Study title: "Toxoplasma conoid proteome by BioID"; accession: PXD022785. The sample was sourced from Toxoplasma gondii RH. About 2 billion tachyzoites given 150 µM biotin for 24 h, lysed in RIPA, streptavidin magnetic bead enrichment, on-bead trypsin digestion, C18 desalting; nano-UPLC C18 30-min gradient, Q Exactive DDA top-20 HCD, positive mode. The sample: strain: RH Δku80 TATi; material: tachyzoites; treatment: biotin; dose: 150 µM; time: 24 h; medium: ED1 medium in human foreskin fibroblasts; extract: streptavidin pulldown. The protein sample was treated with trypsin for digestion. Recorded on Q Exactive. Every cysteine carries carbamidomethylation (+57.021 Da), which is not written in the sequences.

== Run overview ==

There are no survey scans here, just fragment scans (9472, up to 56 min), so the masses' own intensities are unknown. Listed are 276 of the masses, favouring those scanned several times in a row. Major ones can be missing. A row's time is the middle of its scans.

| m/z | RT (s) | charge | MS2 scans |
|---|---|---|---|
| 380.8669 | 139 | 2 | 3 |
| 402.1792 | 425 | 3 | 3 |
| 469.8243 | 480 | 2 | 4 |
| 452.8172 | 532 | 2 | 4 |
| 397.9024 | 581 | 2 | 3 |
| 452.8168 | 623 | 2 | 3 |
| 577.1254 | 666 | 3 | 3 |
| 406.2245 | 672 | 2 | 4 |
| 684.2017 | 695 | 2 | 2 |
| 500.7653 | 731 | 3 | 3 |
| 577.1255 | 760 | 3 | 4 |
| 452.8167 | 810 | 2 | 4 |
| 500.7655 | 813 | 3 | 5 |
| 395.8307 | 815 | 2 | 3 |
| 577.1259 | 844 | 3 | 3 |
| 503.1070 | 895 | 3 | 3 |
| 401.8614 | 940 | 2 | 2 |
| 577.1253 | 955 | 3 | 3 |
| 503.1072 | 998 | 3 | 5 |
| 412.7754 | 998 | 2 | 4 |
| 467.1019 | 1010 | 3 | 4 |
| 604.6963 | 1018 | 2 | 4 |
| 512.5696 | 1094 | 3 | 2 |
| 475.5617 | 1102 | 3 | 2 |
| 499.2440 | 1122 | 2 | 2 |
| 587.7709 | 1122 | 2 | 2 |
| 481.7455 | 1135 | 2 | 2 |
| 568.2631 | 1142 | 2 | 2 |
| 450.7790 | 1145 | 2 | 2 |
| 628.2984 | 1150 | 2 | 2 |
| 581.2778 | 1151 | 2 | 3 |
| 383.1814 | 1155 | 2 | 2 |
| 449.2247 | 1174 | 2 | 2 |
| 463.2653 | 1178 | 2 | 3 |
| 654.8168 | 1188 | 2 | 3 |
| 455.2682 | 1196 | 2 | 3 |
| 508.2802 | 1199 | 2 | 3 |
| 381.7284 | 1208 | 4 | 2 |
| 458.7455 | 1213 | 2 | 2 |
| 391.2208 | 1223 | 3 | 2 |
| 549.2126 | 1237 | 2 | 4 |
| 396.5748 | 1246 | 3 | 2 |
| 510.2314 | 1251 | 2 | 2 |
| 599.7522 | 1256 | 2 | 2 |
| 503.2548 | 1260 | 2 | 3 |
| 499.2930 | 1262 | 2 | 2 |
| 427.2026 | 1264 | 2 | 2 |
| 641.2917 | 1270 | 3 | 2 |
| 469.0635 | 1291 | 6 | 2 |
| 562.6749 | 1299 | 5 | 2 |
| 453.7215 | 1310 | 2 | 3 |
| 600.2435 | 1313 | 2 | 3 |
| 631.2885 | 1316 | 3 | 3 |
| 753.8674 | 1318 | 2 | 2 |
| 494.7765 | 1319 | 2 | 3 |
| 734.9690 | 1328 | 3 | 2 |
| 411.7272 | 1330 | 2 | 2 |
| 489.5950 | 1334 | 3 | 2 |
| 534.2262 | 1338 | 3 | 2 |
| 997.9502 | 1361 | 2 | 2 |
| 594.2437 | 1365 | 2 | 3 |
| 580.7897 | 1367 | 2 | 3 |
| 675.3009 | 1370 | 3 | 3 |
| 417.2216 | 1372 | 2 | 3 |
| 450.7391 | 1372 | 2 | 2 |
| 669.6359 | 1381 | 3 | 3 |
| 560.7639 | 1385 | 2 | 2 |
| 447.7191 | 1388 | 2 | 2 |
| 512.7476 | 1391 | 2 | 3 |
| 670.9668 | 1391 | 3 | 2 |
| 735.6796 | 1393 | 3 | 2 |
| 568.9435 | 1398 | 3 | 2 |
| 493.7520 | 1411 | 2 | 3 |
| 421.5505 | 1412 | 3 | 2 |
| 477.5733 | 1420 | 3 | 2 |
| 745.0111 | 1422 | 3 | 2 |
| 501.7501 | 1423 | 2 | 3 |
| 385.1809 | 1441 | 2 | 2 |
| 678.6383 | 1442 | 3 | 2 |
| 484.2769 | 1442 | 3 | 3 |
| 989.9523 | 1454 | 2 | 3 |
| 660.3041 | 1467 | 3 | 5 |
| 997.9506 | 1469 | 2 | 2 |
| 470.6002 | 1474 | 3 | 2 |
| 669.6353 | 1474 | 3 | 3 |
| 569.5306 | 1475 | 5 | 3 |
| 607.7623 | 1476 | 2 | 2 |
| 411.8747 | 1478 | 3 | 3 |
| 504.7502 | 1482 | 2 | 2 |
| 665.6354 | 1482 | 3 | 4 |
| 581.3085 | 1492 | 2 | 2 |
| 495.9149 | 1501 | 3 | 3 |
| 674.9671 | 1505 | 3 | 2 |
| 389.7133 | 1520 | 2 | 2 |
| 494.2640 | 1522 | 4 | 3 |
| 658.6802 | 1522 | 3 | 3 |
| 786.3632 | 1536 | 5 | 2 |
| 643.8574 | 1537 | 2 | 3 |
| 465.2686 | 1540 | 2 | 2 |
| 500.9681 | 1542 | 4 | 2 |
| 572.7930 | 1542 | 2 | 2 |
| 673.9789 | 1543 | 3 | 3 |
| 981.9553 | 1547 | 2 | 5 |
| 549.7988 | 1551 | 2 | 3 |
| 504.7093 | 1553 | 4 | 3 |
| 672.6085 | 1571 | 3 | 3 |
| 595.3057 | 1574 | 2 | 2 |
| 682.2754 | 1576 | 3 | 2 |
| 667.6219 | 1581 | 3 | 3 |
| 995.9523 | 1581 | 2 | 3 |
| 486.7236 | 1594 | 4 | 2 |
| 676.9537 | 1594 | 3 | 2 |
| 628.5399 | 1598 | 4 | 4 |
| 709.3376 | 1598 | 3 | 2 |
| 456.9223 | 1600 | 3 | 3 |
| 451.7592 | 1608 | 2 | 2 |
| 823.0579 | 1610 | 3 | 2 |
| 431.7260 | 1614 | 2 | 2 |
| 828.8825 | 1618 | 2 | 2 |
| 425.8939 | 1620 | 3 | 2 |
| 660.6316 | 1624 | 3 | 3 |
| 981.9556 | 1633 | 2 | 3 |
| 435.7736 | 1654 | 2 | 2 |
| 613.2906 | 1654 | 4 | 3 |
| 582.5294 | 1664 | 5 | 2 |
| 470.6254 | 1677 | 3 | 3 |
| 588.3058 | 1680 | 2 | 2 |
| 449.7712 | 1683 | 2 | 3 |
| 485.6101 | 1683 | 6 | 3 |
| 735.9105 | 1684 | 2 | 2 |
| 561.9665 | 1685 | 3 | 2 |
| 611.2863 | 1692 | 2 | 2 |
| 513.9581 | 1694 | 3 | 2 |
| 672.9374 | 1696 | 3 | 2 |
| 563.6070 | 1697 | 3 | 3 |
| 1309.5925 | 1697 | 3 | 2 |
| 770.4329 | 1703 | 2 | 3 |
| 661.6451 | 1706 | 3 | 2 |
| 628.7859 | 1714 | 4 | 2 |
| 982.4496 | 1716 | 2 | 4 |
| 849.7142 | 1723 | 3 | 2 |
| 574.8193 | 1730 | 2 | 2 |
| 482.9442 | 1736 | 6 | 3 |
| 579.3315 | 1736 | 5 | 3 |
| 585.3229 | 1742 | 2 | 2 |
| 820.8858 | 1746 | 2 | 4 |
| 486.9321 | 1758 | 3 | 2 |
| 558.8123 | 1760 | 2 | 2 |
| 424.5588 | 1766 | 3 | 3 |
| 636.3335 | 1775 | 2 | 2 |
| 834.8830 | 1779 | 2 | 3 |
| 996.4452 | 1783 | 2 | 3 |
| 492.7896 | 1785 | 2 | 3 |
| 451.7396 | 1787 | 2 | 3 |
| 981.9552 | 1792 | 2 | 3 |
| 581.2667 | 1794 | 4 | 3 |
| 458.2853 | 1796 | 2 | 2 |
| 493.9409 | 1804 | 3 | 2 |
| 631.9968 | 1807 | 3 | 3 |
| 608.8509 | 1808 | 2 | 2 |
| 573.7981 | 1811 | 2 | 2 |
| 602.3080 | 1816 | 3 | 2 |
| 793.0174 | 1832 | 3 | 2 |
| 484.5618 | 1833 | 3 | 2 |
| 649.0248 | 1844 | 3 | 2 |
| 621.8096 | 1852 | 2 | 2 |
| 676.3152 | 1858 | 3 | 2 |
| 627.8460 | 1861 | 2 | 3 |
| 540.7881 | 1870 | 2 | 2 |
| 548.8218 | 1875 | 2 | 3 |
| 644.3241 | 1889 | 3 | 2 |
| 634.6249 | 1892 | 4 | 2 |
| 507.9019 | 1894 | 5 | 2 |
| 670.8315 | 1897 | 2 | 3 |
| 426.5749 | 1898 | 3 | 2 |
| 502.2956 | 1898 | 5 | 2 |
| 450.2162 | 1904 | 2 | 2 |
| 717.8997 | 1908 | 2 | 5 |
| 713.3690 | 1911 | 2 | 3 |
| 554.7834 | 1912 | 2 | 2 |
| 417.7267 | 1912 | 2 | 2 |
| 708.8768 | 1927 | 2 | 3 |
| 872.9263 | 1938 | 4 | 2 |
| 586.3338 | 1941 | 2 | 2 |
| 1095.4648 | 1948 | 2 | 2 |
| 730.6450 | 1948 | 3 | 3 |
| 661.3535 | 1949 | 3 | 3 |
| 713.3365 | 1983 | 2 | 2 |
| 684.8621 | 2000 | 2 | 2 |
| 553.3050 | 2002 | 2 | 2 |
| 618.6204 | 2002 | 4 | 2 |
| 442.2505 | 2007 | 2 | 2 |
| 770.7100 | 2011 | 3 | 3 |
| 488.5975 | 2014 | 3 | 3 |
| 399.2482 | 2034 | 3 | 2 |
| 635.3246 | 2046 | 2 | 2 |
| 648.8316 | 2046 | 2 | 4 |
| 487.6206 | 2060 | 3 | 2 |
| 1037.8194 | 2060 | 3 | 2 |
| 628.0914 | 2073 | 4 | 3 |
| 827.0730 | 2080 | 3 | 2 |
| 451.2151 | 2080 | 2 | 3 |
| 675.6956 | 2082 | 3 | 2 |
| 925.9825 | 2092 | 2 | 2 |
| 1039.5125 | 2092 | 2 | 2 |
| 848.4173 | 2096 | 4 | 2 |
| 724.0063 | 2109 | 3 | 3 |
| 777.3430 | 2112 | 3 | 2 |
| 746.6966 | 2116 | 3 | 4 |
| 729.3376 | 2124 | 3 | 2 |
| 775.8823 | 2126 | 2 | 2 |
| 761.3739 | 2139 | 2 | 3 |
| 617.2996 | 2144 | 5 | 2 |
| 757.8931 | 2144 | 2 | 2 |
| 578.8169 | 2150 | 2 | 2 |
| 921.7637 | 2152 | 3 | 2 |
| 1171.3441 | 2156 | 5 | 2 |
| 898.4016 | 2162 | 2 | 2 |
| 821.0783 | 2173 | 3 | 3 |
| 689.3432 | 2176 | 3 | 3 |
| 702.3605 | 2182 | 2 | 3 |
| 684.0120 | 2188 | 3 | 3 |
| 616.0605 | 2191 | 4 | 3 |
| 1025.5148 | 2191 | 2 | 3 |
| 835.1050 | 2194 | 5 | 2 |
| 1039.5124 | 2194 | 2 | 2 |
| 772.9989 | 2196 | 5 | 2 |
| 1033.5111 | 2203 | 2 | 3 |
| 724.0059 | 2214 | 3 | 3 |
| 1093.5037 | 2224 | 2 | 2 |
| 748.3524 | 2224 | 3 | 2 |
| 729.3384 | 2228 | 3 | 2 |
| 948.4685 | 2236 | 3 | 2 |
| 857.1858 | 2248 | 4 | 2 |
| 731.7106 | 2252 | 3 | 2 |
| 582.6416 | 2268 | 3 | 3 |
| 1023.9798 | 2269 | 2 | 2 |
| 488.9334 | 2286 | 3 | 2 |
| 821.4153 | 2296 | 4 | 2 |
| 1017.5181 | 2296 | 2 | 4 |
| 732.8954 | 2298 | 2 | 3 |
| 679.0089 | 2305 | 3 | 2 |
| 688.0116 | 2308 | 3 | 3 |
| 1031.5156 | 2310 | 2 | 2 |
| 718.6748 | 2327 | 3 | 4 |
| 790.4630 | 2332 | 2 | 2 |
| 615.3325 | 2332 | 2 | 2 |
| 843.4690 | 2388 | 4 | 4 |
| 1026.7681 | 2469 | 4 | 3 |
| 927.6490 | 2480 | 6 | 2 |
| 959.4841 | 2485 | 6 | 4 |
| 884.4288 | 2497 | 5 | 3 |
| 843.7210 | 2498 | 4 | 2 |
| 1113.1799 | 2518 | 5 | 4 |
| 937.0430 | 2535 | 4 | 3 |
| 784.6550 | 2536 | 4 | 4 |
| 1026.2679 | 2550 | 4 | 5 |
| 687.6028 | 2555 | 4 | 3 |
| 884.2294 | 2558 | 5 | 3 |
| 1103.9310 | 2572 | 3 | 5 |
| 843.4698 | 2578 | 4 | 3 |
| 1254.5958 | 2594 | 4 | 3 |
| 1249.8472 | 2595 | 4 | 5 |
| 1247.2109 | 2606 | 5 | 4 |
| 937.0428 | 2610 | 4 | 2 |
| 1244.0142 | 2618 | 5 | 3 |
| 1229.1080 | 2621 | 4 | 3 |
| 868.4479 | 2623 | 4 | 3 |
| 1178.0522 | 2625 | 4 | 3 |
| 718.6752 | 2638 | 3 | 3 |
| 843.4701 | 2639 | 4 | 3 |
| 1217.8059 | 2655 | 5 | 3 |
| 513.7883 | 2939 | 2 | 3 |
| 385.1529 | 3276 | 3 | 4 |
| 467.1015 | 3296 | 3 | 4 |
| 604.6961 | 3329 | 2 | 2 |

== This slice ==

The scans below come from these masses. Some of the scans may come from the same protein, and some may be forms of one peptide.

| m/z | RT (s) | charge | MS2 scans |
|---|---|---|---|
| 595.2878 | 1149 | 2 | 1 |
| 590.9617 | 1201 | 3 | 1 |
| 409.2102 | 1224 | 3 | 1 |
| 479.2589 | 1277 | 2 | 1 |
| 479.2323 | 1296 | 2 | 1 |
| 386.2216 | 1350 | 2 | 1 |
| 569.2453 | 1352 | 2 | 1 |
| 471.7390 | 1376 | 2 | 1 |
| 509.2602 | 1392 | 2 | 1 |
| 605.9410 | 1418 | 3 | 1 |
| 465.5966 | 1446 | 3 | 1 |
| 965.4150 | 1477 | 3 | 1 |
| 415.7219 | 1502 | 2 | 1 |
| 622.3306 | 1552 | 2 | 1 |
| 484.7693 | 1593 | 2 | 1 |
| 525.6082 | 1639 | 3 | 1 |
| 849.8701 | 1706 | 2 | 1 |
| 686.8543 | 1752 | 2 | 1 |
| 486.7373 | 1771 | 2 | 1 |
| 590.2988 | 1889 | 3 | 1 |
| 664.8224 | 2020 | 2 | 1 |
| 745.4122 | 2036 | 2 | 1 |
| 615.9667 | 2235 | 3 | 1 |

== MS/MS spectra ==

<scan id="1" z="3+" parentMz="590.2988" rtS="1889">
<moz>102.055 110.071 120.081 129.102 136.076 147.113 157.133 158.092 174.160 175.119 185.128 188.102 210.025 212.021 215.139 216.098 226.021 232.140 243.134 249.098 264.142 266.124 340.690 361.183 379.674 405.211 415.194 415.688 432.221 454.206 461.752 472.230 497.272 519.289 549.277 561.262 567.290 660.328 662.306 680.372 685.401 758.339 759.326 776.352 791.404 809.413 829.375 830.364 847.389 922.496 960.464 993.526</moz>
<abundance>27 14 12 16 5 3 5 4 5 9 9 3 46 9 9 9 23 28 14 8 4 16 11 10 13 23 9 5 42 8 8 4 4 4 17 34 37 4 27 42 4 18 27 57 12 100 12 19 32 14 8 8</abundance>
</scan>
What it could be:
1. HQTSLLELANTEAEGR | high
Ions assigned: 102.055 is immonium E, 110.071 is immonium H, 157.133 is int(LA-CO), 158.092 is y1-NH3, 175.119 is y1, 185.128 is int(LA), 188.102 is int(NT-CO), 215.139 is int(LE-CO), 216.098 is int(NT), 232.140 is y2, 243.134 is int(LE), 249.098 is b2-NH3, 266.124 is b2, 340.690 is b6++, 361.183 is y3, 379.674 is y7-H2O++, 405.211 is b7++, 415.194 is y4-NH3, 415.688 is y8-NH3++, 432.221 is y4, 454.206 is b4, 461.752 is b8++, 472.230 is y9-NH3++, 497.272 is b9++, 549.277 is b5-H2O, 561.262 is y5, 567.290 is b5, 660.328 is b12-H2O++, 662.306 is y6, 680.372 is b6, 758.339 is y7-H2O, 759.326 is y7-NH3, 776.352 is y7, 791.404 is b7-H2O, 809.413 is b7, 829.375 is y8-H2O, 830.364 is y8-NH3, 847.389 is y8, 922.496 is b8, 993.526 is b9

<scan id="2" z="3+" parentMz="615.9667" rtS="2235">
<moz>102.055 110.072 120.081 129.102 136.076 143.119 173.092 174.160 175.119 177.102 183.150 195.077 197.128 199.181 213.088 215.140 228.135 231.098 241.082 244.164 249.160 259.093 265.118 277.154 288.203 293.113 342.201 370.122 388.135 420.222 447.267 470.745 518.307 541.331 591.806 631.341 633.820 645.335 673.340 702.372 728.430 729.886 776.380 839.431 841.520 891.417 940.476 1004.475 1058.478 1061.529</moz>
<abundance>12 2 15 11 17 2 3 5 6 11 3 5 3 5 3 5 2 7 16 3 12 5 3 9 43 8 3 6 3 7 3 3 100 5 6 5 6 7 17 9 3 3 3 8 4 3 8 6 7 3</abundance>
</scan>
What it could be:
1. EEEIYELTHAVEDLR | high
Ions assigned: 102.055 is a1, 110.072 is immonium H, 136.076 is immonium Y, 175.119 is y1, 197.128 is int(LT-H2O), 215.140 is int(LT), 231.098 is a2, 241.082 is b2-H2O, 249.160 is int(IY-CO), 259.093 is b2, 265.118 is int(YE-CO), 277.154 is int(IY), 288.203 is y2, 293.113 is int(YE), 370.122 is b3-H2O, 388.135 is b3, 420.222 is y7++, 470.745 is y8++, 591.806 is y10++, 631.341 is y5, 673.340 is y11++, 702.372 is y6, 729.886 is y12++, 839.431 is y7, 940.476 is y8

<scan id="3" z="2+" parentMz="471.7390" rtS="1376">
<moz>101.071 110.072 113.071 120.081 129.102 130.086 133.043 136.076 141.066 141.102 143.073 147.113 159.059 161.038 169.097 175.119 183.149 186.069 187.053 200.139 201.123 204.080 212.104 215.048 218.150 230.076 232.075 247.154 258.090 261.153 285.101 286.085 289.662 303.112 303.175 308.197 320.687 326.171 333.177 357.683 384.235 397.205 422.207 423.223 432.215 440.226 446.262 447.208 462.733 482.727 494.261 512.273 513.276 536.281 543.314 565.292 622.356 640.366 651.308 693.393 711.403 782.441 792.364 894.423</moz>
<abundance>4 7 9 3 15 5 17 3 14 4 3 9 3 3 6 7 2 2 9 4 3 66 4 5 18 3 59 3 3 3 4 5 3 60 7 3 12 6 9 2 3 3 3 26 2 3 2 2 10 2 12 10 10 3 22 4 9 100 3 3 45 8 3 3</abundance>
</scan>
What it could be:
1. CAAPPLDAK | high
Ions assigned: 129.102 is y1-H2O, 130.086 is y1-NH3, 133.043 is a1, 141.102 is int(AP-CO), 147.113 is y1, 169.097 is int(AP), 200.139 is y2-H2O, 201.123 is y2-NH3, 204.080 is a2, 218.150 is y2, 232.075 is b2, 285.101 is b3-H2O, 303.112 is b3, 308.197 is int(PPL), 320.687 is y6++, 326.171 is int(PLD), 333.177 is y3, 397.205 is int(PLDA), 423.223 is int(PPLD), 446.262 is y4, 462.733 is prec-H2O++, 494.261 is int(PPLDA), 543.314 is y5, 622.356 is y6-H2O, 640.366 is y6, 693.393 is y7-H2O, 711.403 is y7, 782.441 is y8

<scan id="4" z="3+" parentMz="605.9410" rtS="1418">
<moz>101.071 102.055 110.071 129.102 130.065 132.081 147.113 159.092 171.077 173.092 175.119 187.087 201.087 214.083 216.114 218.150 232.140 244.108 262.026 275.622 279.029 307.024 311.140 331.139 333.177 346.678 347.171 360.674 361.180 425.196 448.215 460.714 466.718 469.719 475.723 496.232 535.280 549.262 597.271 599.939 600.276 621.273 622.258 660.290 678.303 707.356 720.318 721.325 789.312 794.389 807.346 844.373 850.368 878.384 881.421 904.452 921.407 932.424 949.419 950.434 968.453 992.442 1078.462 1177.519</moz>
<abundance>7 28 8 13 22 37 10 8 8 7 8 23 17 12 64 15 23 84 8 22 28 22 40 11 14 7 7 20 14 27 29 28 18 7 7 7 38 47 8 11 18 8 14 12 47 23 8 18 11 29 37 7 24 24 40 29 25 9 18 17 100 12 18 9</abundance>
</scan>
What it could be:
1. QSGASHAVEAAEETSEGR | high
Ions assigned: 101.071 is a1, 102.055 is immonium E, 110.071 is immonium H, 173.092 is int(EA-CO), 175.119 is y1, 201.087 is int(EA), 232.140 is y2, 275.622 is b6-H2O++, 311.140 is b7-H2O++, 331.139 is y6-NH3++, 360.674 is b8-H2O++, 361.180 is y3, 425.196 is b9-H2O++, 448.215 is y4, 460.714 is b10-H2O++, 469.719 is b10++, 496.232 is b11-H2O++, 549.262 is y5, 599.939 is prec-H2O+++, 600.276 is prec-H2O+++ isotope, 621.273 is b7-H2O, 622.258 is b7-NH3, 660.290 is y6-H2O, 678.303 is y6, 721.325 is b8-NH3, 807.346 is y7, 844.373 is y17++, 850.368 is b9-NH3, 878.384 is y8, 921.407 is b10-NH3, 949.419 is y9, 992.442 is b11-NH3, 1078.462 is y10

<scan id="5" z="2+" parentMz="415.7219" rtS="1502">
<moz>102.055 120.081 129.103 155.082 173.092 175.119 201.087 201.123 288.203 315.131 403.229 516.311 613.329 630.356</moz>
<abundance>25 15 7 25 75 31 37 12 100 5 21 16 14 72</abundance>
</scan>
What it could be:
1. AENLDLR | high
Ions assigned: 102.055 is immonium E, 173.092 is a2, 175.119 is y1, 201.087 is b2, 288.203 is y2, 315.131 is b3, 403.229 is y3, 516.311 is y4, 613.329 is y5-NH3, 630.356 is y5

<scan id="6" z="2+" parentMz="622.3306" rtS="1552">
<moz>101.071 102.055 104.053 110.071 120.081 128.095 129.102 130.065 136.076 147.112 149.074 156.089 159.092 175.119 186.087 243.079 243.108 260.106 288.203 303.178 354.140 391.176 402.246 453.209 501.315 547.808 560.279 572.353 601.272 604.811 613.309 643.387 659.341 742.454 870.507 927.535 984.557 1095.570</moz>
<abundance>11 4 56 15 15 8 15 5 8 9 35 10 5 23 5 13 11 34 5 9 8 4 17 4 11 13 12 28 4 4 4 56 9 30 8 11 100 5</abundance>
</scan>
What it could be:
1. MQGGQVAAVVQR | high
Ions assigned: 101.071 is immonium Q, 104.053 is immonium M, 175.119 is y1, 186.087 is int(QG), 243.079 is b2-NH3, 243.108 is int(QGG), 260.106 is b2, 303.178 is y2, 402.246 is y3, 501.315 is y4, 572.353 is y5, 601.272 is b6, 643.387 is y6, 742.454 is y7, 870.507 is y8, 927.535 is y9, 984.557 is y10

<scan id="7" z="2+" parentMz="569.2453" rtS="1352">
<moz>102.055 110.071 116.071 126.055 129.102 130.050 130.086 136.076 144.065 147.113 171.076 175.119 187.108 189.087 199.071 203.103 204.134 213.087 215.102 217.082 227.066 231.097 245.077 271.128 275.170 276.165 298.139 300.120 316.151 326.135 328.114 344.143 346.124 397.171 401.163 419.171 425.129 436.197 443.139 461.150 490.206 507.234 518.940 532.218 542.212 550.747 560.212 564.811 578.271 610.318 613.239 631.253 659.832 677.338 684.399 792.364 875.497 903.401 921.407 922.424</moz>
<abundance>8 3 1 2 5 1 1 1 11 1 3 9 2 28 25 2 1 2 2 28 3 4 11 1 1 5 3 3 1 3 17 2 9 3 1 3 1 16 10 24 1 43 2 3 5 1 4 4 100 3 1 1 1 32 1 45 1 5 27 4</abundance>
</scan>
What it could be:
1. DTEDVAACTR | high
Ions assigned: 102.055 is immonium E, 175.119 is y1, 187.108 is int(DV-CO), 189.087 is a2, 199.071 is b2-H2O, 203.103 is int(TE-CO), 213.087 is int(TE-H2O), 215.102 is int(DV), 217.082 is b2, 227.066 is int(ED-H2O), 231.097 is int(TE), 245.077 is int(ED), 276.165 is y2, 326.135 is int(EDV-H2O), 328.114 is b3-H2O, 344.143 is int(EDV), 346.124 is b3, 419.171 is y3-NH3, 436.197 is y3, 443.139 is b4-H2O, 461.150 is b4, 490.206 is y4-NH3, 507.234 is y4, 542.212 is b5-H2O, 578.271 is y5, 613.239 is b6-H2O, 631.253 is b6, 677.338 is y6, 792.364 is y7, 903.401 is y8-H2O, 921.407 is y8

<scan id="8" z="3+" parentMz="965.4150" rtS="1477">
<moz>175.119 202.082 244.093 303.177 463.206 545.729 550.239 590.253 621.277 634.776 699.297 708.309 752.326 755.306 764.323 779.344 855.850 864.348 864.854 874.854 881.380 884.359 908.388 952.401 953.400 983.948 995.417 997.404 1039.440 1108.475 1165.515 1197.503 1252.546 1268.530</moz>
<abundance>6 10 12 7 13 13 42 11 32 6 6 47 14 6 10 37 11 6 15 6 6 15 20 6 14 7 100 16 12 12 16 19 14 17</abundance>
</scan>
What it could be:
1. NEGASHGVEASSAAEENSGISEASASCQR selected as M+2 | fairly high
Ions assigned: 175.119 is y1, 202.082 is int(NS), 244.093 is b2, 303.177 is y2, 463.206 is y3, 550.239 is y4, 590.253 is b13-H2O++, 621.277 is y5, 634.776 is b14++, 699.297 is b15++, 708.309 is y6, 752.326 is b8, 755.306 is b16-NH3++, 779.344 is y7, 855.850 is b18-NH3++, 864.348 is b18++, 864.854 is b18++ isotope, 881.380 is b9, 884.359 is b19-NH3++, 908.388 is y8, 952.401 is b10, 953.400 is b10 isotope, 995.417 is y9, 1039.440 is b11, 1108.475 is b12-H2O, 1165.515 is y11, 1197.503 is b13, 1252.546 is y12, 1268.530 is b14

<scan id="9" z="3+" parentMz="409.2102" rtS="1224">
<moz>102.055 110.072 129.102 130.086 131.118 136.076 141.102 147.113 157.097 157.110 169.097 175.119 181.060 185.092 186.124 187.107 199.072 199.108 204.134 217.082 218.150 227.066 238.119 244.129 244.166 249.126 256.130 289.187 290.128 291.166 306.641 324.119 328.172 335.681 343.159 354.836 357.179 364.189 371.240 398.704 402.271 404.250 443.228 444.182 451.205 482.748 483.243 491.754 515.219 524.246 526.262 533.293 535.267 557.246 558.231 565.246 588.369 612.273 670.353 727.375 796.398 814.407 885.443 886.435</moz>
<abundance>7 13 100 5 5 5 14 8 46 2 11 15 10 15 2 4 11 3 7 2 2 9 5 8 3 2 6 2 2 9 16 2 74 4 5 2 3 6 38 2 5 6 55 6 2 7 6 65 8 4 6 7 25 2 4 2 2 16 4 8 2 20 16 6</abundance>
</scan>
What it could be:
1. GVSPASGHELSGK | high
Ions assigned: 102.055 is immonium E, 110.072 is immonium H, 129.102 is a2, 130.086 is y1-NH3, 141.102 is int(PA-CO), 147.113 is y1, 157.097 is b2, 169.097 is int(PA), 185.092 is int(SP), 186.124 is y2-H2O, 187.107 is y2-NH3, 204.134 is y2, 238.119 is int(SPA-H2O), 244.129 is b3, 256.130 is int(SPA), 291.166 is y3, 328.172 is y10+++, 335.681 is y6++, 343.159 is int(SPAS), 357.179 is y11+++, 364.189 is y7++, 398.704 is y8-H2O++, 404.250 is y4, 443.228 is y9++, 482.748 is y10-H2O++, 483.243 is y10-NH3++, 491.754 is y10++, 526.262 is y11-H2O++, 533.293 is y5, 535.267 is y11++, 670.353 is y6, 727.375 is y7, 796.398 is y8-H2O, 814.407 is y8, 885.443 is y9

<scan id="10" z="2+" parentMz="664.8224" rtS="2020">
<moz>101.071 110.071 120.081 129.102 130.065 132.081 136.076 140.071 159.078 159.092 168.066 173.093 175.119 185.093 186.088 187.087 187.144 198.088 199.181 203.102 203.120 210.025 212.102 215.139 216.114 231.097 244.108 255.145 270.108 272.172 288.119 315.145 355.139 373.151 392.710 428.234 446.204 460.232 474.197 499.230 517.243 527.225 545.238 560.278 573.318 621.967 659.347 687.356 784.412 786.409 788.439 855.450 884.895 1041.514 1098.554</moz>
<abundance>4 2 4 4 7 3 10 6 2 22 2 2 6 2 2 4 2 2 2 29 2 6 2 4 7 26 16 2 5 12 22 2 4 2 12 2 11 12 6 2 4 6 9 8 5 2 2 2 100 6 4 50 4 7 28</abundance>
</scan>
What it could be:
1. TEGWAPNLGMPR | high
Ions assigned: 159.092 is immonium W, 175.119 is y1, 203.102 is a2, 212.102 is int(PN), 216.114 is int(GW-CO), 231.097 is b2, 244.108 is int(GW), 255.145 is y2-NH3, 270.108 is b3-H2O, 272.172 is y2, 288.119 is b3, 315.145 is int(GWA), 355.139 is int(EGW-H2O), 373.151 is int(EGW), 392.710 is y7++, 446.204 is a4, 460.232 is y4, 474.197 is b4, 517.243 is a5, 527.225 is b5-H2O, 545.238 is b5, 573.318 is y5, 687.356 is y6, 784.412 is y7, 855.450 is y8, 1098.554 is y10

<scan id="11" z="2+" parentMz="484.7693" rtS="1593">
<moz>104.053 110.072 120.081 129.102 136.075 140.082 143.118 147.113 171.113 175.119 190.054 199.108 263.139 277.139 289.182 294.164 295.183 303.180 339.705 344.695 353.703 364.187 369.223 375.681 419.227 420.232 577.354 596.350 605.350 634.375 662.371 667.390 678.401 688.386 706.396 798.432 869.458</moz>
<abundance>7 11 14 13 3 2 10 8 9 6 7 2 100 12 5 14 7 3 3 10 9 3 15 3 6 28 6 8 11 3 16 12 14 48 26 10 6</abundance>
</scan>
What it could be:
1. VAMANLPPR | high
Ions assigned: 104.053 is immonium M, 143.118 is a2, 171.113 is b2, 175.119 is y1, 369.223 is y3, 596.350 is y5, 667.390 is y6, 798.432 is y7, 869.458 is y8

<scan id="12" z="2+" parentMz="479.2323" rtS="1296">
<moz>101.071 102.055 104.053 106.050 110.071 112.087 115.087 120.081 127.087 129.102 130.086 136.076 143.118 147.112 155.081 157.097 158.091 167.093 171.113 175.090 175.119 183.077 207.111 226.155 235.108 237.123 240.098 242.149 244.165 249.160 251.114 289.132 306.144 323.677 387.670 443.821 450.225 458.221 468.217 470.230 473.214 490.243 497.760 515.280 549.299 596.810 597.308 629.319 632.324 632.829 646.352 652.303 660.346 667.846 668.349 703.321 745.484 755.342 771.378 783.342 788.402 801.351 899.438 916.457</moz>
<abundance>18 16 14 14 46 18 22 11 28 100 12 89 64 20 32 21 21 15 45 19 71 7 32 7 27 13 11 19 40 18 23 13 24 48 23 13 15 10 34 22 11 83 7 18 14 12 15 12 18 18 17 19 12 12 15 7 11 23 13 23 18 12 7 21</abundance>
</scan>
What it could be:
1. [Gln->pyro-Glu]-QAERPSMR | medium
Ions assigned: 101.071 is immonium Q, 102.055 is immonium E, 104.053 is immonium M, 112.087 is immonium R-NH3, 155.081 is a2, 158.091 is y1-NH3, 175.119 is y1, 183.077 is b2, 289.132 is y2-NH3, 323.677 is y5++, 468.217 is b4, 470.230 is prec-H2O++, 473.214 is y4-NH3, 490.243 is y4, 629.319 is y5-NH3, 646.352 is y5, 652.303 is b6, 783.342 is b7

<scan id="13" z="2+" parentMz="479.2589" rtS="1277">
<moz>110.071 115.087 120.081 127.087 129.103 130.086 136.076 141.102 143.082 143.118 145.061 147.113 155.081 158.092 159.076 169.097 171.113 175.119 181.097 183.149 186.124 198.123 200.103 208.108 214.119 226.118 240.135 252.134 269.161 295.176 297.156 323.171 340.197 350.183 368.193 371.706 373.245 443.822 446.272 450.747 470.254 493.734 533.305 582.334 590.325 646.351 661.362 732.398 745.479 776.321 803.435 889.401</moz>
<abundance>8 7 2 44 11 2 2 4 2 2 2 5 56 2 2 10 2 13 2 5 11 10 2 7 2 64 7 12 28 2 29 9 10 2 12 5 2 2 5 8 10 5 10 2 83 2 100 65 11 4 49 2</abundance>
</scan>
What it could be:
1. GPAAAGSSALR | high
Ions assigned: 115.087 is int(AA-CO), 127.087 is a2, 141.102 is int(PA-CO), 143.082 is int(AA), 145.061 is int(GS), 155.081 is b2, 158.092 is y1-NH3, 159.076 is int(SA), 169.097 is int(PA), 175.119 is y1, 198.123 is a3, 200.103 is int(AAG), 208.108 is b3-H2O, 214.119 is int(AAA), 226.118 is b3, 240.135 is int(PAA), 269.161 is a4, 297.156 is b4, 340.197 is a5, 350.183 is b5-H2O, 368.193 is b5, 446.272 is y4, 450.747 is y10++, 470.254 is prec-H2O++, 533.305 is y5, 590.325 is y6, 661.362 is y7, 732.398 is y8, 803.435 is y9

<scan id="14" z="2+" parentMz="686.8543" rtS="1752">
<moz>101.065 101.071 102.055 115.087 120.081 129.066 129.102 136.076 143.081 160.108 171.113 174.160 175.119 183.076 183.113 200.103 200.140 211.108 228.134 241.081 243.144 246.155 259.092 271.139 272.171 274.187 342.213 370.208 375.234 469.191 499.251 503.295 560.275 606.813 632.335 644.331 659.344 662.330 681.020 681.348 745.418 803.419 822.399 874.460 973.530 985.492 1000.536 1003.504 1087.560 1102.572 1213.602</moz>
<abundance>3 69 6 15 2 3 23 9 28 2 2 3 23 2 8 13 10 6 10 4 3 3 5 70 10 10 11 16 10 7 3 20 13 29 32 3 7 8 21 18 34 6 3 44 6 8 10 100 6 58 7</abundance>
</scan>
What it could be:
1. AAQVEELEQTVR | high
Ions assigned: 101.071 is immonium Q, 102.055 is immonium E, 115.087 is a2, 143.081 is b2, 175.119 is y1, 200.103 is int(AQ), 200.140 is int(QV-CO), 228.134 is int(QV), 241.081 is int(EE-H2O), 243.144 is a3, 259.092 is int(EE), 271.139 is b3, 274.187 is y2, 342.213 is a4, 370.208 is b4, 375.234 is y3, 499.251 is b5, 503.295 is y4, 606.813 is y10-H2O++, 632.335 is y5, 745.418 is y6, 874.460 is y7, 985.492 is y8-H2O, 1003.504 is y8, 1102.572 is y9, 1213.602 is y10-NH3

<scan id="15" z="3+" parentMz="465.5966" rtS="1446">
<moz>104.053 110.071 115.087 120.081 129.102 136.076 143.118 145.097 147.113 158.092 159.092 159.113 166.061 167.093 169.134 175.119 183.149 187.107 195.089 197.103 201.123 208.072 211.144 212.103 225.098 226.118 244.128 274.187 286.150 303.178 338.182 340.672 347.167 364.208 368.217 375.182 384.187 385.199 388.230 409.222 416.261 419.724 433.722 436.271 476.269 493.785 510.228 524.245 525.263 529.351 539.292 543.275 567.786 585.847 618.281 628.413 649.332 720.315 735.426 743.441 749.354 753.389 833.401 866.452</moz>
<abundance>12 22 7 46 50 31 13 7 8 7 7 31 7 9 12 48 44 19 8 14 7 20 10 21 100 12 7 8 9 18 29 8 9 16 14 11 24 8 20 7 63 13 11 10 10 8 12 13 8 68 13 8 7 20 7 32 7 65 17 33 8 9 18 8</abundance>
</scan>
What it could be:
1. SHLADKDVLLQR | high
Ions assigned: 110.071 is immonium H, 158.092 is y1-NH3, 175.119 is y1, 197.103 is a2, 225.098 is b2, 244.128 is int(DK), 286.150 is y2-NH3, 303.178 is y2, 338.182 is b3, 375.182 is b7-H2O++, 384.187 is b7++, 409.222 is b4, 416.261 is y3, 433.722 is b8++, 436.271 is y7++, 493.785 is y8++, 524.245 is b5, 529.351 is y4, 585.847 is y10++, 628.413 is y5, 743.441 is y6, 749.354 is b7-H2O

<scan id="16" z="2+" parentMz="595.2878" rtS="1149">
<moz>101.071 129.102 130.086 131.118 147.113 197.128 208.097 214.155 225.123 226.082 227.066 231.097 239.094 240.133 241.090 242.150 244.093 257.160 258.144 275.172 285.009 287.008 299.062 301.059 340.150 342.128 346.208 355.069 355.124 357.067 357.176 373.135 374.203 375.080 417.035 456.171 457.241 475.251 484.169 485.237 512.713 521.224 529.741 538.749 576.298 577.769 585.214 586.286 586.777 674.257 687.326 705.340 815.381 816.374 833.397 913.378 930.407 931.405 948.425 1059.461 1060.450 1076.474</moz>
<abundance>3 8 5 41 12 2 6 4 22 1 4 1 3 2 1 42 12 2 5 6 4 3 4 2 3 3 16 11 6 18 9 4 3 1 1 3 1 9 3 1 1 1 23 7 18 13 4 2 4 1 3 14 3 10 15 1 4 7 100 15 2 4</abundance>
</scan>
What it could be:
1. LQDQETEAQK | high
Ions assigned: 101.071 is immonium Q, 129.102 is y1-H2O, 130.086 is y1-NH3, 147.113 is y1, 214.155 is a2, 225.123 is b2-NH3, 231.097 is int(ET), 242.150 is b2, 244.093 is int(QD), 257.160 is y2-H2O, 258.144 is y2-NH3, 275.172 is y2, 340.150 is b3-NH3, 346.208 is y3, 355.124 is int(DQE-H2O), 357.176 is b3, 373.135 is int(DQE), 457.241 is y4-H2O, 475.251 is y4, 485.237 is b4, 529.741 is y9-H2O++, 538.749 is y9++, 576.298 is y5, 586.286 is prec-H2O++, 586.777 is prec-NH3++, 687.326 is y6-H2O, 705.340 is y6, 815.381 is y7-H2O, 816.374 is y7-NH3, 833.397 is y7, 930.407 is y8-H2O, 931.405 is y8-NH3, 948.425 is y8, 1059.461 is y9-NH3, 1076.474 is y9

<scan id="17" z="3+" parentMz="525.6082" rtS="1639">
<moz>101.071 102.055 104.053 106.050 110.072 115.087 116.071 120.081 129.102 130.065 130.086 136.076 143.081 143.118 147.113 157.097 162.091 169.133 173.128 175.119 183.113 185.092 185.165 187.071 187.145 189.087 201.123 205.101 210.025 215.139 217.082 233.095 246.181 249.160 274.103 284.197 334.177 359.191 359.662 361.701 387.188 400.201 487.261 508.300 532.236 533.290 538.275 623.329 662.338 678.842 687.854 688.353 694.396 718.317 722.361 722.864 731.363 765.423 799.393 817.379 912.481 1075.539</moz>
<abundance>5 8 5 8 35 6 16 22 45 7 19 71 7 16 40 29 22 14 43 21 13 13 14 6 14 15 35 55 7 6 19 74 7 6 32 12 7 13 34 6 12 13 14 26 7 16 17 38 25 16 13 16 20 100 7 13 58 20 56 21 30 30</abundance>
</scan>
What it could be:
1. ISEGLYLHEGETVK | high
Ions assigned: 102.055 is immonium E, 110.072 is immonium H, 129.102 is y1-H2O, 130.086 is y1-NH3, 136.076 is immonium Y, 147.113 is y1, 173.128 is a2, 183.113 is b2-H2O, 187.071 is int(EG), 189.087 is int(SE-CO), 201.123 is b2, 217.082 is int(SE), 246.181 is y2, 274.103 is int(SEG), 334.177 is int(GLY), 359.191 is a4, 387.188 is b4, 400.201 is y7++, 533.290 is y5, 538.275 is y9++, 623.329 is y11++, 662.338 is y6, 678.842 is y12-H2O++, 687.854 is y12++, 688.353 is y12++ isotope, 722.361 is y13-H2O++, 722.864 is y13-H2O++ isotope, 731.363 is y13++, 799.393 is y7, 912.481 is y8, 1075.539 is y9

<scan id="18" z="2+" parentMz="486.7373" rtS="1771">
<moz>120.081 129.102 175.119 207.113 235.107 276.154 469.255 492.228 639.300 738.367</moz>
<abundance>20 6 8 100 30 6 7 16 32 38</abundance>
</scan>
What it could be:
1. SFVFSEEK | high
Ions assigned: 120.081 is immonium F, 129.102 is y1-H2O, 207.113 is a2, 235.107 is b2, 276.154 is y2, 492.228 is y4, 639.300 is y5, 738.367 is y6

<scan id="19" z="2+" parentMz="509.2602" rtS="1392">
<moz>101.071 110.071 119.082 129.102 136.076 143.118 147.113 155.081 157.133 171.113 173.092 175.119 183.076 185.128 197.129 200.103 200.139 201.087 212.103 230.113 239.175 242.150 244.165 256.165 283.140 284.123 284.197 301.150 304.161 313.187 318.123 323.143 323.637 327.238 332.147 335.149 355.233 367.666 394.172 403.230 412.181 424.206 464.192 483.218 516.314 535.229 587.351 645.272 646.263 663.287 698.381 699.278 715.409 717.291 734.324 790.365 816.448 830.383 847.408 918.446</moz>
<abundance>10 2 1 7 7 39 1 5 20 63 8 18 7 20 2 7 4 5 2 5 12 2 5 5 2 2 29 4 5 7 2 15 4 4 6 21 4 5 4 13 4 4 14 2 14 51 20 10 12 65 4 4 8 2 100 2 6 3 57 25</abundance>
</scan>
What it could be:
1. VALAQAECR | high
Ions assigned: 101.071 is immonium Q, 143.118 is a2, 157.133 is int(AL-CO), 171.113 is b2, 175.119 is y1, 185.128 is int(AL), 200.103 is int(AQ), 256.165 is int(ALA), 284.197 is b3, 313.187 is int(LAQ), 318.123 is y2-NH3, 323.143 is y5-H2O++, 323.637 is y5-NH3++, 327.238 is a4, 332.147 is y5++, 335.149 is y2, 355.233 is b4, 367.666 is y6++, 424.206 is y7++, 464.192 is y3, 535.229 is y4, 645.272 is y5-H2O, 646.263 is y5-NH3, 663.287 is y5, 717.291 is y6-NH3, 734.324 is y6, 830.383 is y7-NH3, 847.408 is y7, 918.446 is y8
Looks chimeric with: EATQAIVER, charge 2, m/z 508.77; its peaks: 201.087 is b2, 304.161 is y2, 403.230 is y3, 516.314 is y4, 587.351 is y5, 715.409 is y6

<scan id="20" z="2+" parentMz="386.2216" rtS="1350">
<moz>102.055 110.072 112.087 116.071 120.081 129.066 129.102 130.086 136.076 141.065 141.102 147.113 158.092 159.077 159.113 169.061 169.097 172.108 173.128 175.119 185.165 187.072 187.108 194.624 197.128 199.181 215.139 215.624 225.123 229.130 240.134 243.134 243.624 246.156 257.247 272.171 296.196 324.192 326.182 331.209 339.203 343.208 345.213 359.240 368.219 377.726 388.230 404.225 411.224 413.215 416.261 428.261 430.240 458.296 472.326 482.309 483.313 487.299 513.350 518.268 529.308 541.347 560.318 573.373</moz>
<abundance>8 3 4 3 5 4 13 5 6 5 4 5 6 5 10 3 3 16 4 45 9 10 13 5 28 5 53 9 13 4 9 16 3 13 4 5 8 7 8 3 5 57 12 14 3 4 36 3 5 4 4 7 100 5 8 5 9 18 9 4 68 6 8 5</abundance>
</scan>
What it could be:
1. ELVSPAR | fairly high
Ions assigned: 102.055 is a1, 112.087 is immonium R-NH3, 141.102 is int(PA-CO), 158.092 is y1-NH3, 159.113 is int(VS-CO), 169.097 is int(PA), 175.119 is y1, 187.108 is int(VS), 215.139 is a2, 215.624 is y4++, 225.123 is b2-H2O, 229.130 is y2-NH3, 243.134 is b2, 246.156 is y2, 324.192 is b3-H2O, 326.182 is y3-NH3, 343.208 is y3, 411.224 is b4-H2O, 413.215 is y4-NH3, 430.240 is y4, 529.308 is y5

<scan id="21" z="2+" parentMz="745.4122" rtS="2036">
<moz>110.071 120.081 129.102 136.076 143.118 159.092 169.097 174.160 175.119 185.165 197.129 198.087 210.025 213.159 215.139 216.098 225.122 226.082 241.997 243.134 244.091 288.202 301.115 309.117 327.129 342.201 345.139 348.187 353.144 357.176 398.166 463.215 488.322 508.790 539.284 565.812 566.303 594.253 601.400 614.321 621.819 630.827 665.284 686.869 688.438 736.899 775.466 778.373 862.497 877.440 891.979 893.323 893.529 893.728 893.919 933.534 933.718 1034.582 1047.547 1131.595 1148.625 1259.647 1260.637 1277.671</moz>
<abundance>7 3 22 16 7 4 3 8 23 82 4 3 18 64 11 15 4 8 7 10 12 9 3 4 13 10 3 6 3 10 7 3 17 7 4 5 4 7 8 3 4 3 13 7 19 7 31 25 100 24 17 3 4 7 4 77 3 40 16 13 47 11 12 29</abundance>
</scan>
What it could be:
1. VLENTASSSLSLLR | high
Ions assigned: 175.119 is y1, 185.165 is a2, 198.087 is int(NT-H2O), 213.159 is b2, 215.139 is int(LE-CO), 216.098 is int(NT), 225.122 is int(LE-H2O), 226.082 is int(EN-H2O), 243.134 is int(LE), 244.091 is int(EN), 288.202 is y2, 327.129 is int(ENT-H2O), 342.201 is b3, 345.139 is int(ENT), 357.176 is int(LEN), 488.322 is y4, 508.790 is y10-H2O++, 539.284 is b5-H2O, 565.812 is y11-H2O++, 566.303 is y11-NH3++, 601.400 is y5, 630.827 is y12-NH3++, 686.869 is y13-H2O++, 688.438 is y6, 736.899 is prec-NH3++, 775.466 is y7, 862.497 is y8, 933.534 is y9, 1034.582 is y10, 1131.595 is y11-NH3, 1148.625 is y11, 1259.647 is y12-H2O, 1260.637 is y12-NH3, 1277.671 is y12

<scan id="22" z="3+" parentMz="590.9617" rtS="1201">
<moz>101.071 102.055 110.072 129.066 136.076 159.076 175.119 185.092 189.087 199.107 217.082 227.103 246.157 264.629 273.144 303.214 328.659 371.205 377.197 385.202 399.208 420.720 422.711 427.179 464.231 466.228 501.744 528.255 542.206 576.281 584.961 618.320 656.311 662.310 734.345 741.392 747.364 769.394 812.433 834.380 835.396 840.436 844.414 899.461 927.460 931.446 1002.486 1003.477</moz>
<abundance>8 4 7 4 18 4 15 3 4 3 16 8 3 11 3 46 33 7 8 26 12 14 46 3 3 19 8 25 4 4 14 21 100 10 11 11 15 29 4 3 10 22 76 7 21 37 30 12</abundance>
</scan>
What it could be:
1. RGNAEQIASPEAEDKR | high
Ions assigned: 101.071 is immonium Q, 102.055 is immonium E, 159.076 is int(AS), 175.119 is y1, 185.092 is int(SP), 199.107 is int(PE-CO), 227.103 is int(PE), 264.629 is b5++, 303.214 is y2, 328.659 is b6++, 385.202 is b7++, 399.208 is b4, 420.720 is b8++, 422.711 is y7++, 427.179 is int(PEAE), 464.231 is b9++, 466.228 is y8++, 501.744 is y9++, 528.255 is b5, 542.206 is int(PEAED), 584.961 is prec-H2O+++, 618.320 is y5, 656.311 is b6, 747.364 is y6, 769.394 is b7, 812.433 is a8, 840.436 is b8, 844.414 is y7, 927.460 is b9, 931.446 is y8, 1002.486 is y9

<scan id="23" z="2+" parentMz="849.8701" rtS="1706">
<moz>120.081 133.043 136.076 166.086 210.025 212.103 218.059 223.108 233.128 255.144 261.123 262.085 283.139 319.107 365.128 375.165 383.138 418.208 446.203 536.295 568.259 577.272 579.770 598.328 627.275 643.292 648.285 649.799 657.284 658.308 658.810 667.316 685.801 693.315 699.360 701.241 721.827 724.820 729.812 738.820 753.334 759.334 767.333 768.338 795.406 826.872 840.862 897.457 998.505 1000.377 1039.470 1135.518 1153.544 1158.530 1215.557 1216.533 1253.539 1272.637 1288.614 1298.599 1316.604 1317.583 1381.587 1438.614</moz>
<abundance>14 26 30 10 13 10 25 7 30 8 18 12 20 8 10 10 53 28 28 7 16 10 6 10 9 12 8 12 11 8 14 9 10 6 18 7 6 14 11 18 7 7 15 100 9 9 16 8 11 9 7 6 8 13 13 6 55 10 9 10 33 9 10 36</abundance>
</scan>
What it could be:
1. YPGGAPRPTTCGTCGF | high
Ions assigned: 120.081 is immonium F, 133.043 is immonium C(cam), 136.076 is immonium Y, 166.086 is y1, 212.103 is int(PGG), 218.059 is int(CG), 223.108 is y2, 233.128 is a2, 261.123 is b2, 262.085 is int(TC), 283.139 is int(PGGA), 319.107 is int(TCG), 365.128 is y3-H2O, 375.165 is b4, 383.138 is y3, 418.208 is a5, 446.203 is b5, 536.295 is int(PGGAPR), 579.770 is b11++, 627.275 is y11++, 649.799 is b13-H2O++, 658.810 is b13++, 699.360 is b7, 701.241 is y6, 729.812 is b14-H2O++, 738.820 is b14++, 759.334 is y15-H2O++, 767.333 is b15++, 768.338 is y15++, 840.862 is prec-H2O++, 897.457 is b9, 998.505 is b10, 1000.377 is y9, 1158.530 is b11, 1215.557 is b12, 1253.539 is y11, 1288.614 is a13, 1298.599 is b13-H2O, 1316.604 is b13, 1381.587 is y13, 1438.614 is y14

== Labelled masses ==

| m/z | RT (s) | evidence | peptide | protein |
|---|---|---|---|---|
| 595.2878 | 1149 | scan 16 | LQDQETEAQK | Proteophosphoglycan PPG1 (V4YNX0) |
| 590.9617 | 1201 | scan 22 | RGNAEQIASPEAEDKR | Proteophosphoglycan PPG1 (V4YNX0) |
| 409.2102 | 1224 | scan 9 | GVSPASGHELSGK | Proteophosphoglycan PPG1 (V4YNX0) |
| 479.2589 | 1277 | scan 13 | GPAAAGSSALR | Proteophosphoglycan PPG1 (V4YNX0) |
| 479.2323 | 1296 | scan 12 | [Gln->pyro-Glu]-QAERPSMR (uncertain) | Proteophosphoglycan PPG1 (V4YNX0), if the peptide is right |
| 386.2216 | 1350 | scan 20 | ELVSPAR | Proteophosphoglycan PPG1 (V4YNX0) |
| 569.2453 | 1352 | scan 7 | DTEDVAACTR | Proteophosphoglycan PPG1 (V4YNX0) |
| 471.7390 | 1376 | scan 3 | CAAPPLDAK | Inner membrane complex protein 18 (A0A0F7UNW4) |
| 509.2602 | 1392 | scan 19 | VALAQAECR | Proteophosphoglycan PPG1 (V4YNX0) |
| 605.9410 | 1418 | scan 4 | QSGASHAVEAAEETSEGR | Proteophosphoglycan PPG1 (V4YNX0) |
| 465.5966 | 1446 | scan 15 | SHLADKDVLLQR | Proteophosphoglycan PPG1 (V4YNX0) |
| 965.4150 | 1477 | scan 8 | NEGASHGVEASSAAEENSGISEASASCQR selected as M+2 | Proteophosphoglycan PPG1 (V4YNX0) |
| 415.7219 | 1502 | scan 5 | AENLDLR | Proteophosphoglycan PPG1 (V4YNX0) |
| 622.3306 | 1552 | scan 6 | MQGGQVAAVVQR | Proteophosphoglycan PPG1 (V4YNX0) |
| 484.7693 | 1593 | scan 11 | VAMANLPPR | Inner membrane complex protein 18 (A0A0F7UNW4) |
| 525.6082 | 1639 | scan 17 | ISEGLYLHEGETVK | Proteophosphoglycan PPG1 (V4YNX0) |
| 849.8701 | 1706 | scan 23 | YPGGAPRPTTCGTCGF | Inner membrane complex protein 18 (A0A0F7UNW4) |
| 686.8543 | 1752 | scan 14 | AAQVEELEQTVR | Proteophosphoglycan PPG1 (V4YNX0) |
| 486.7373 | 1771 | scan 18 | SFVFSEEK | Inner membrane complex protein 18 (A0A0F7UNW4) |
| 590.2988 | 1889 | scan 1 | HQTSLLELANTEAEGR | Proteophosphoglycan PPG1 (V4YNX0) |
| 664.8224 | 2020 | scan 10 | TEGWAPNLGMPR | Inner membrane complex protein 18 (A0A0F7UNW4) |
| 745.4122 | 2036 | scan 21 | VLENTASSSLSLLR | Proteophosphoglycan PPG1 (V4YNX0) |
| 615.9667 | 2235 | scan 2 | EEEIYELTHAVEDLR | Proteophosphoglycan PPG1 (V4YNX0) |

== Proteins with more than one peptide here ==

- Scans 1, 2, 4, 5, 6, 7, 8, 9, 13, 14, 15, 16, 17, 19, 20, 21 and 22: 17 peptides of Proteophosphoglycan PPG1 (BN1205_054455, V4YNX0). These scans cover residues 38-48, 222-250, 350-356, 548-563, 698-713, 742-756, 762-773, 781-801, 823-832, 895-906, 992-998, 1181-1204, 1236-1253, 1364-1377 and 1411-1423 of its 1531 residues. Scan 12 may belong here too.
- Scans 3, 10, 11, 18 and 23: 5 peptides of Inner membrane complex protein 18 (BN1205_050520, A0A0F7UNW4). These scans cover residues 120-128, 161-168, 228-248 and 253-268 of its 268 residues.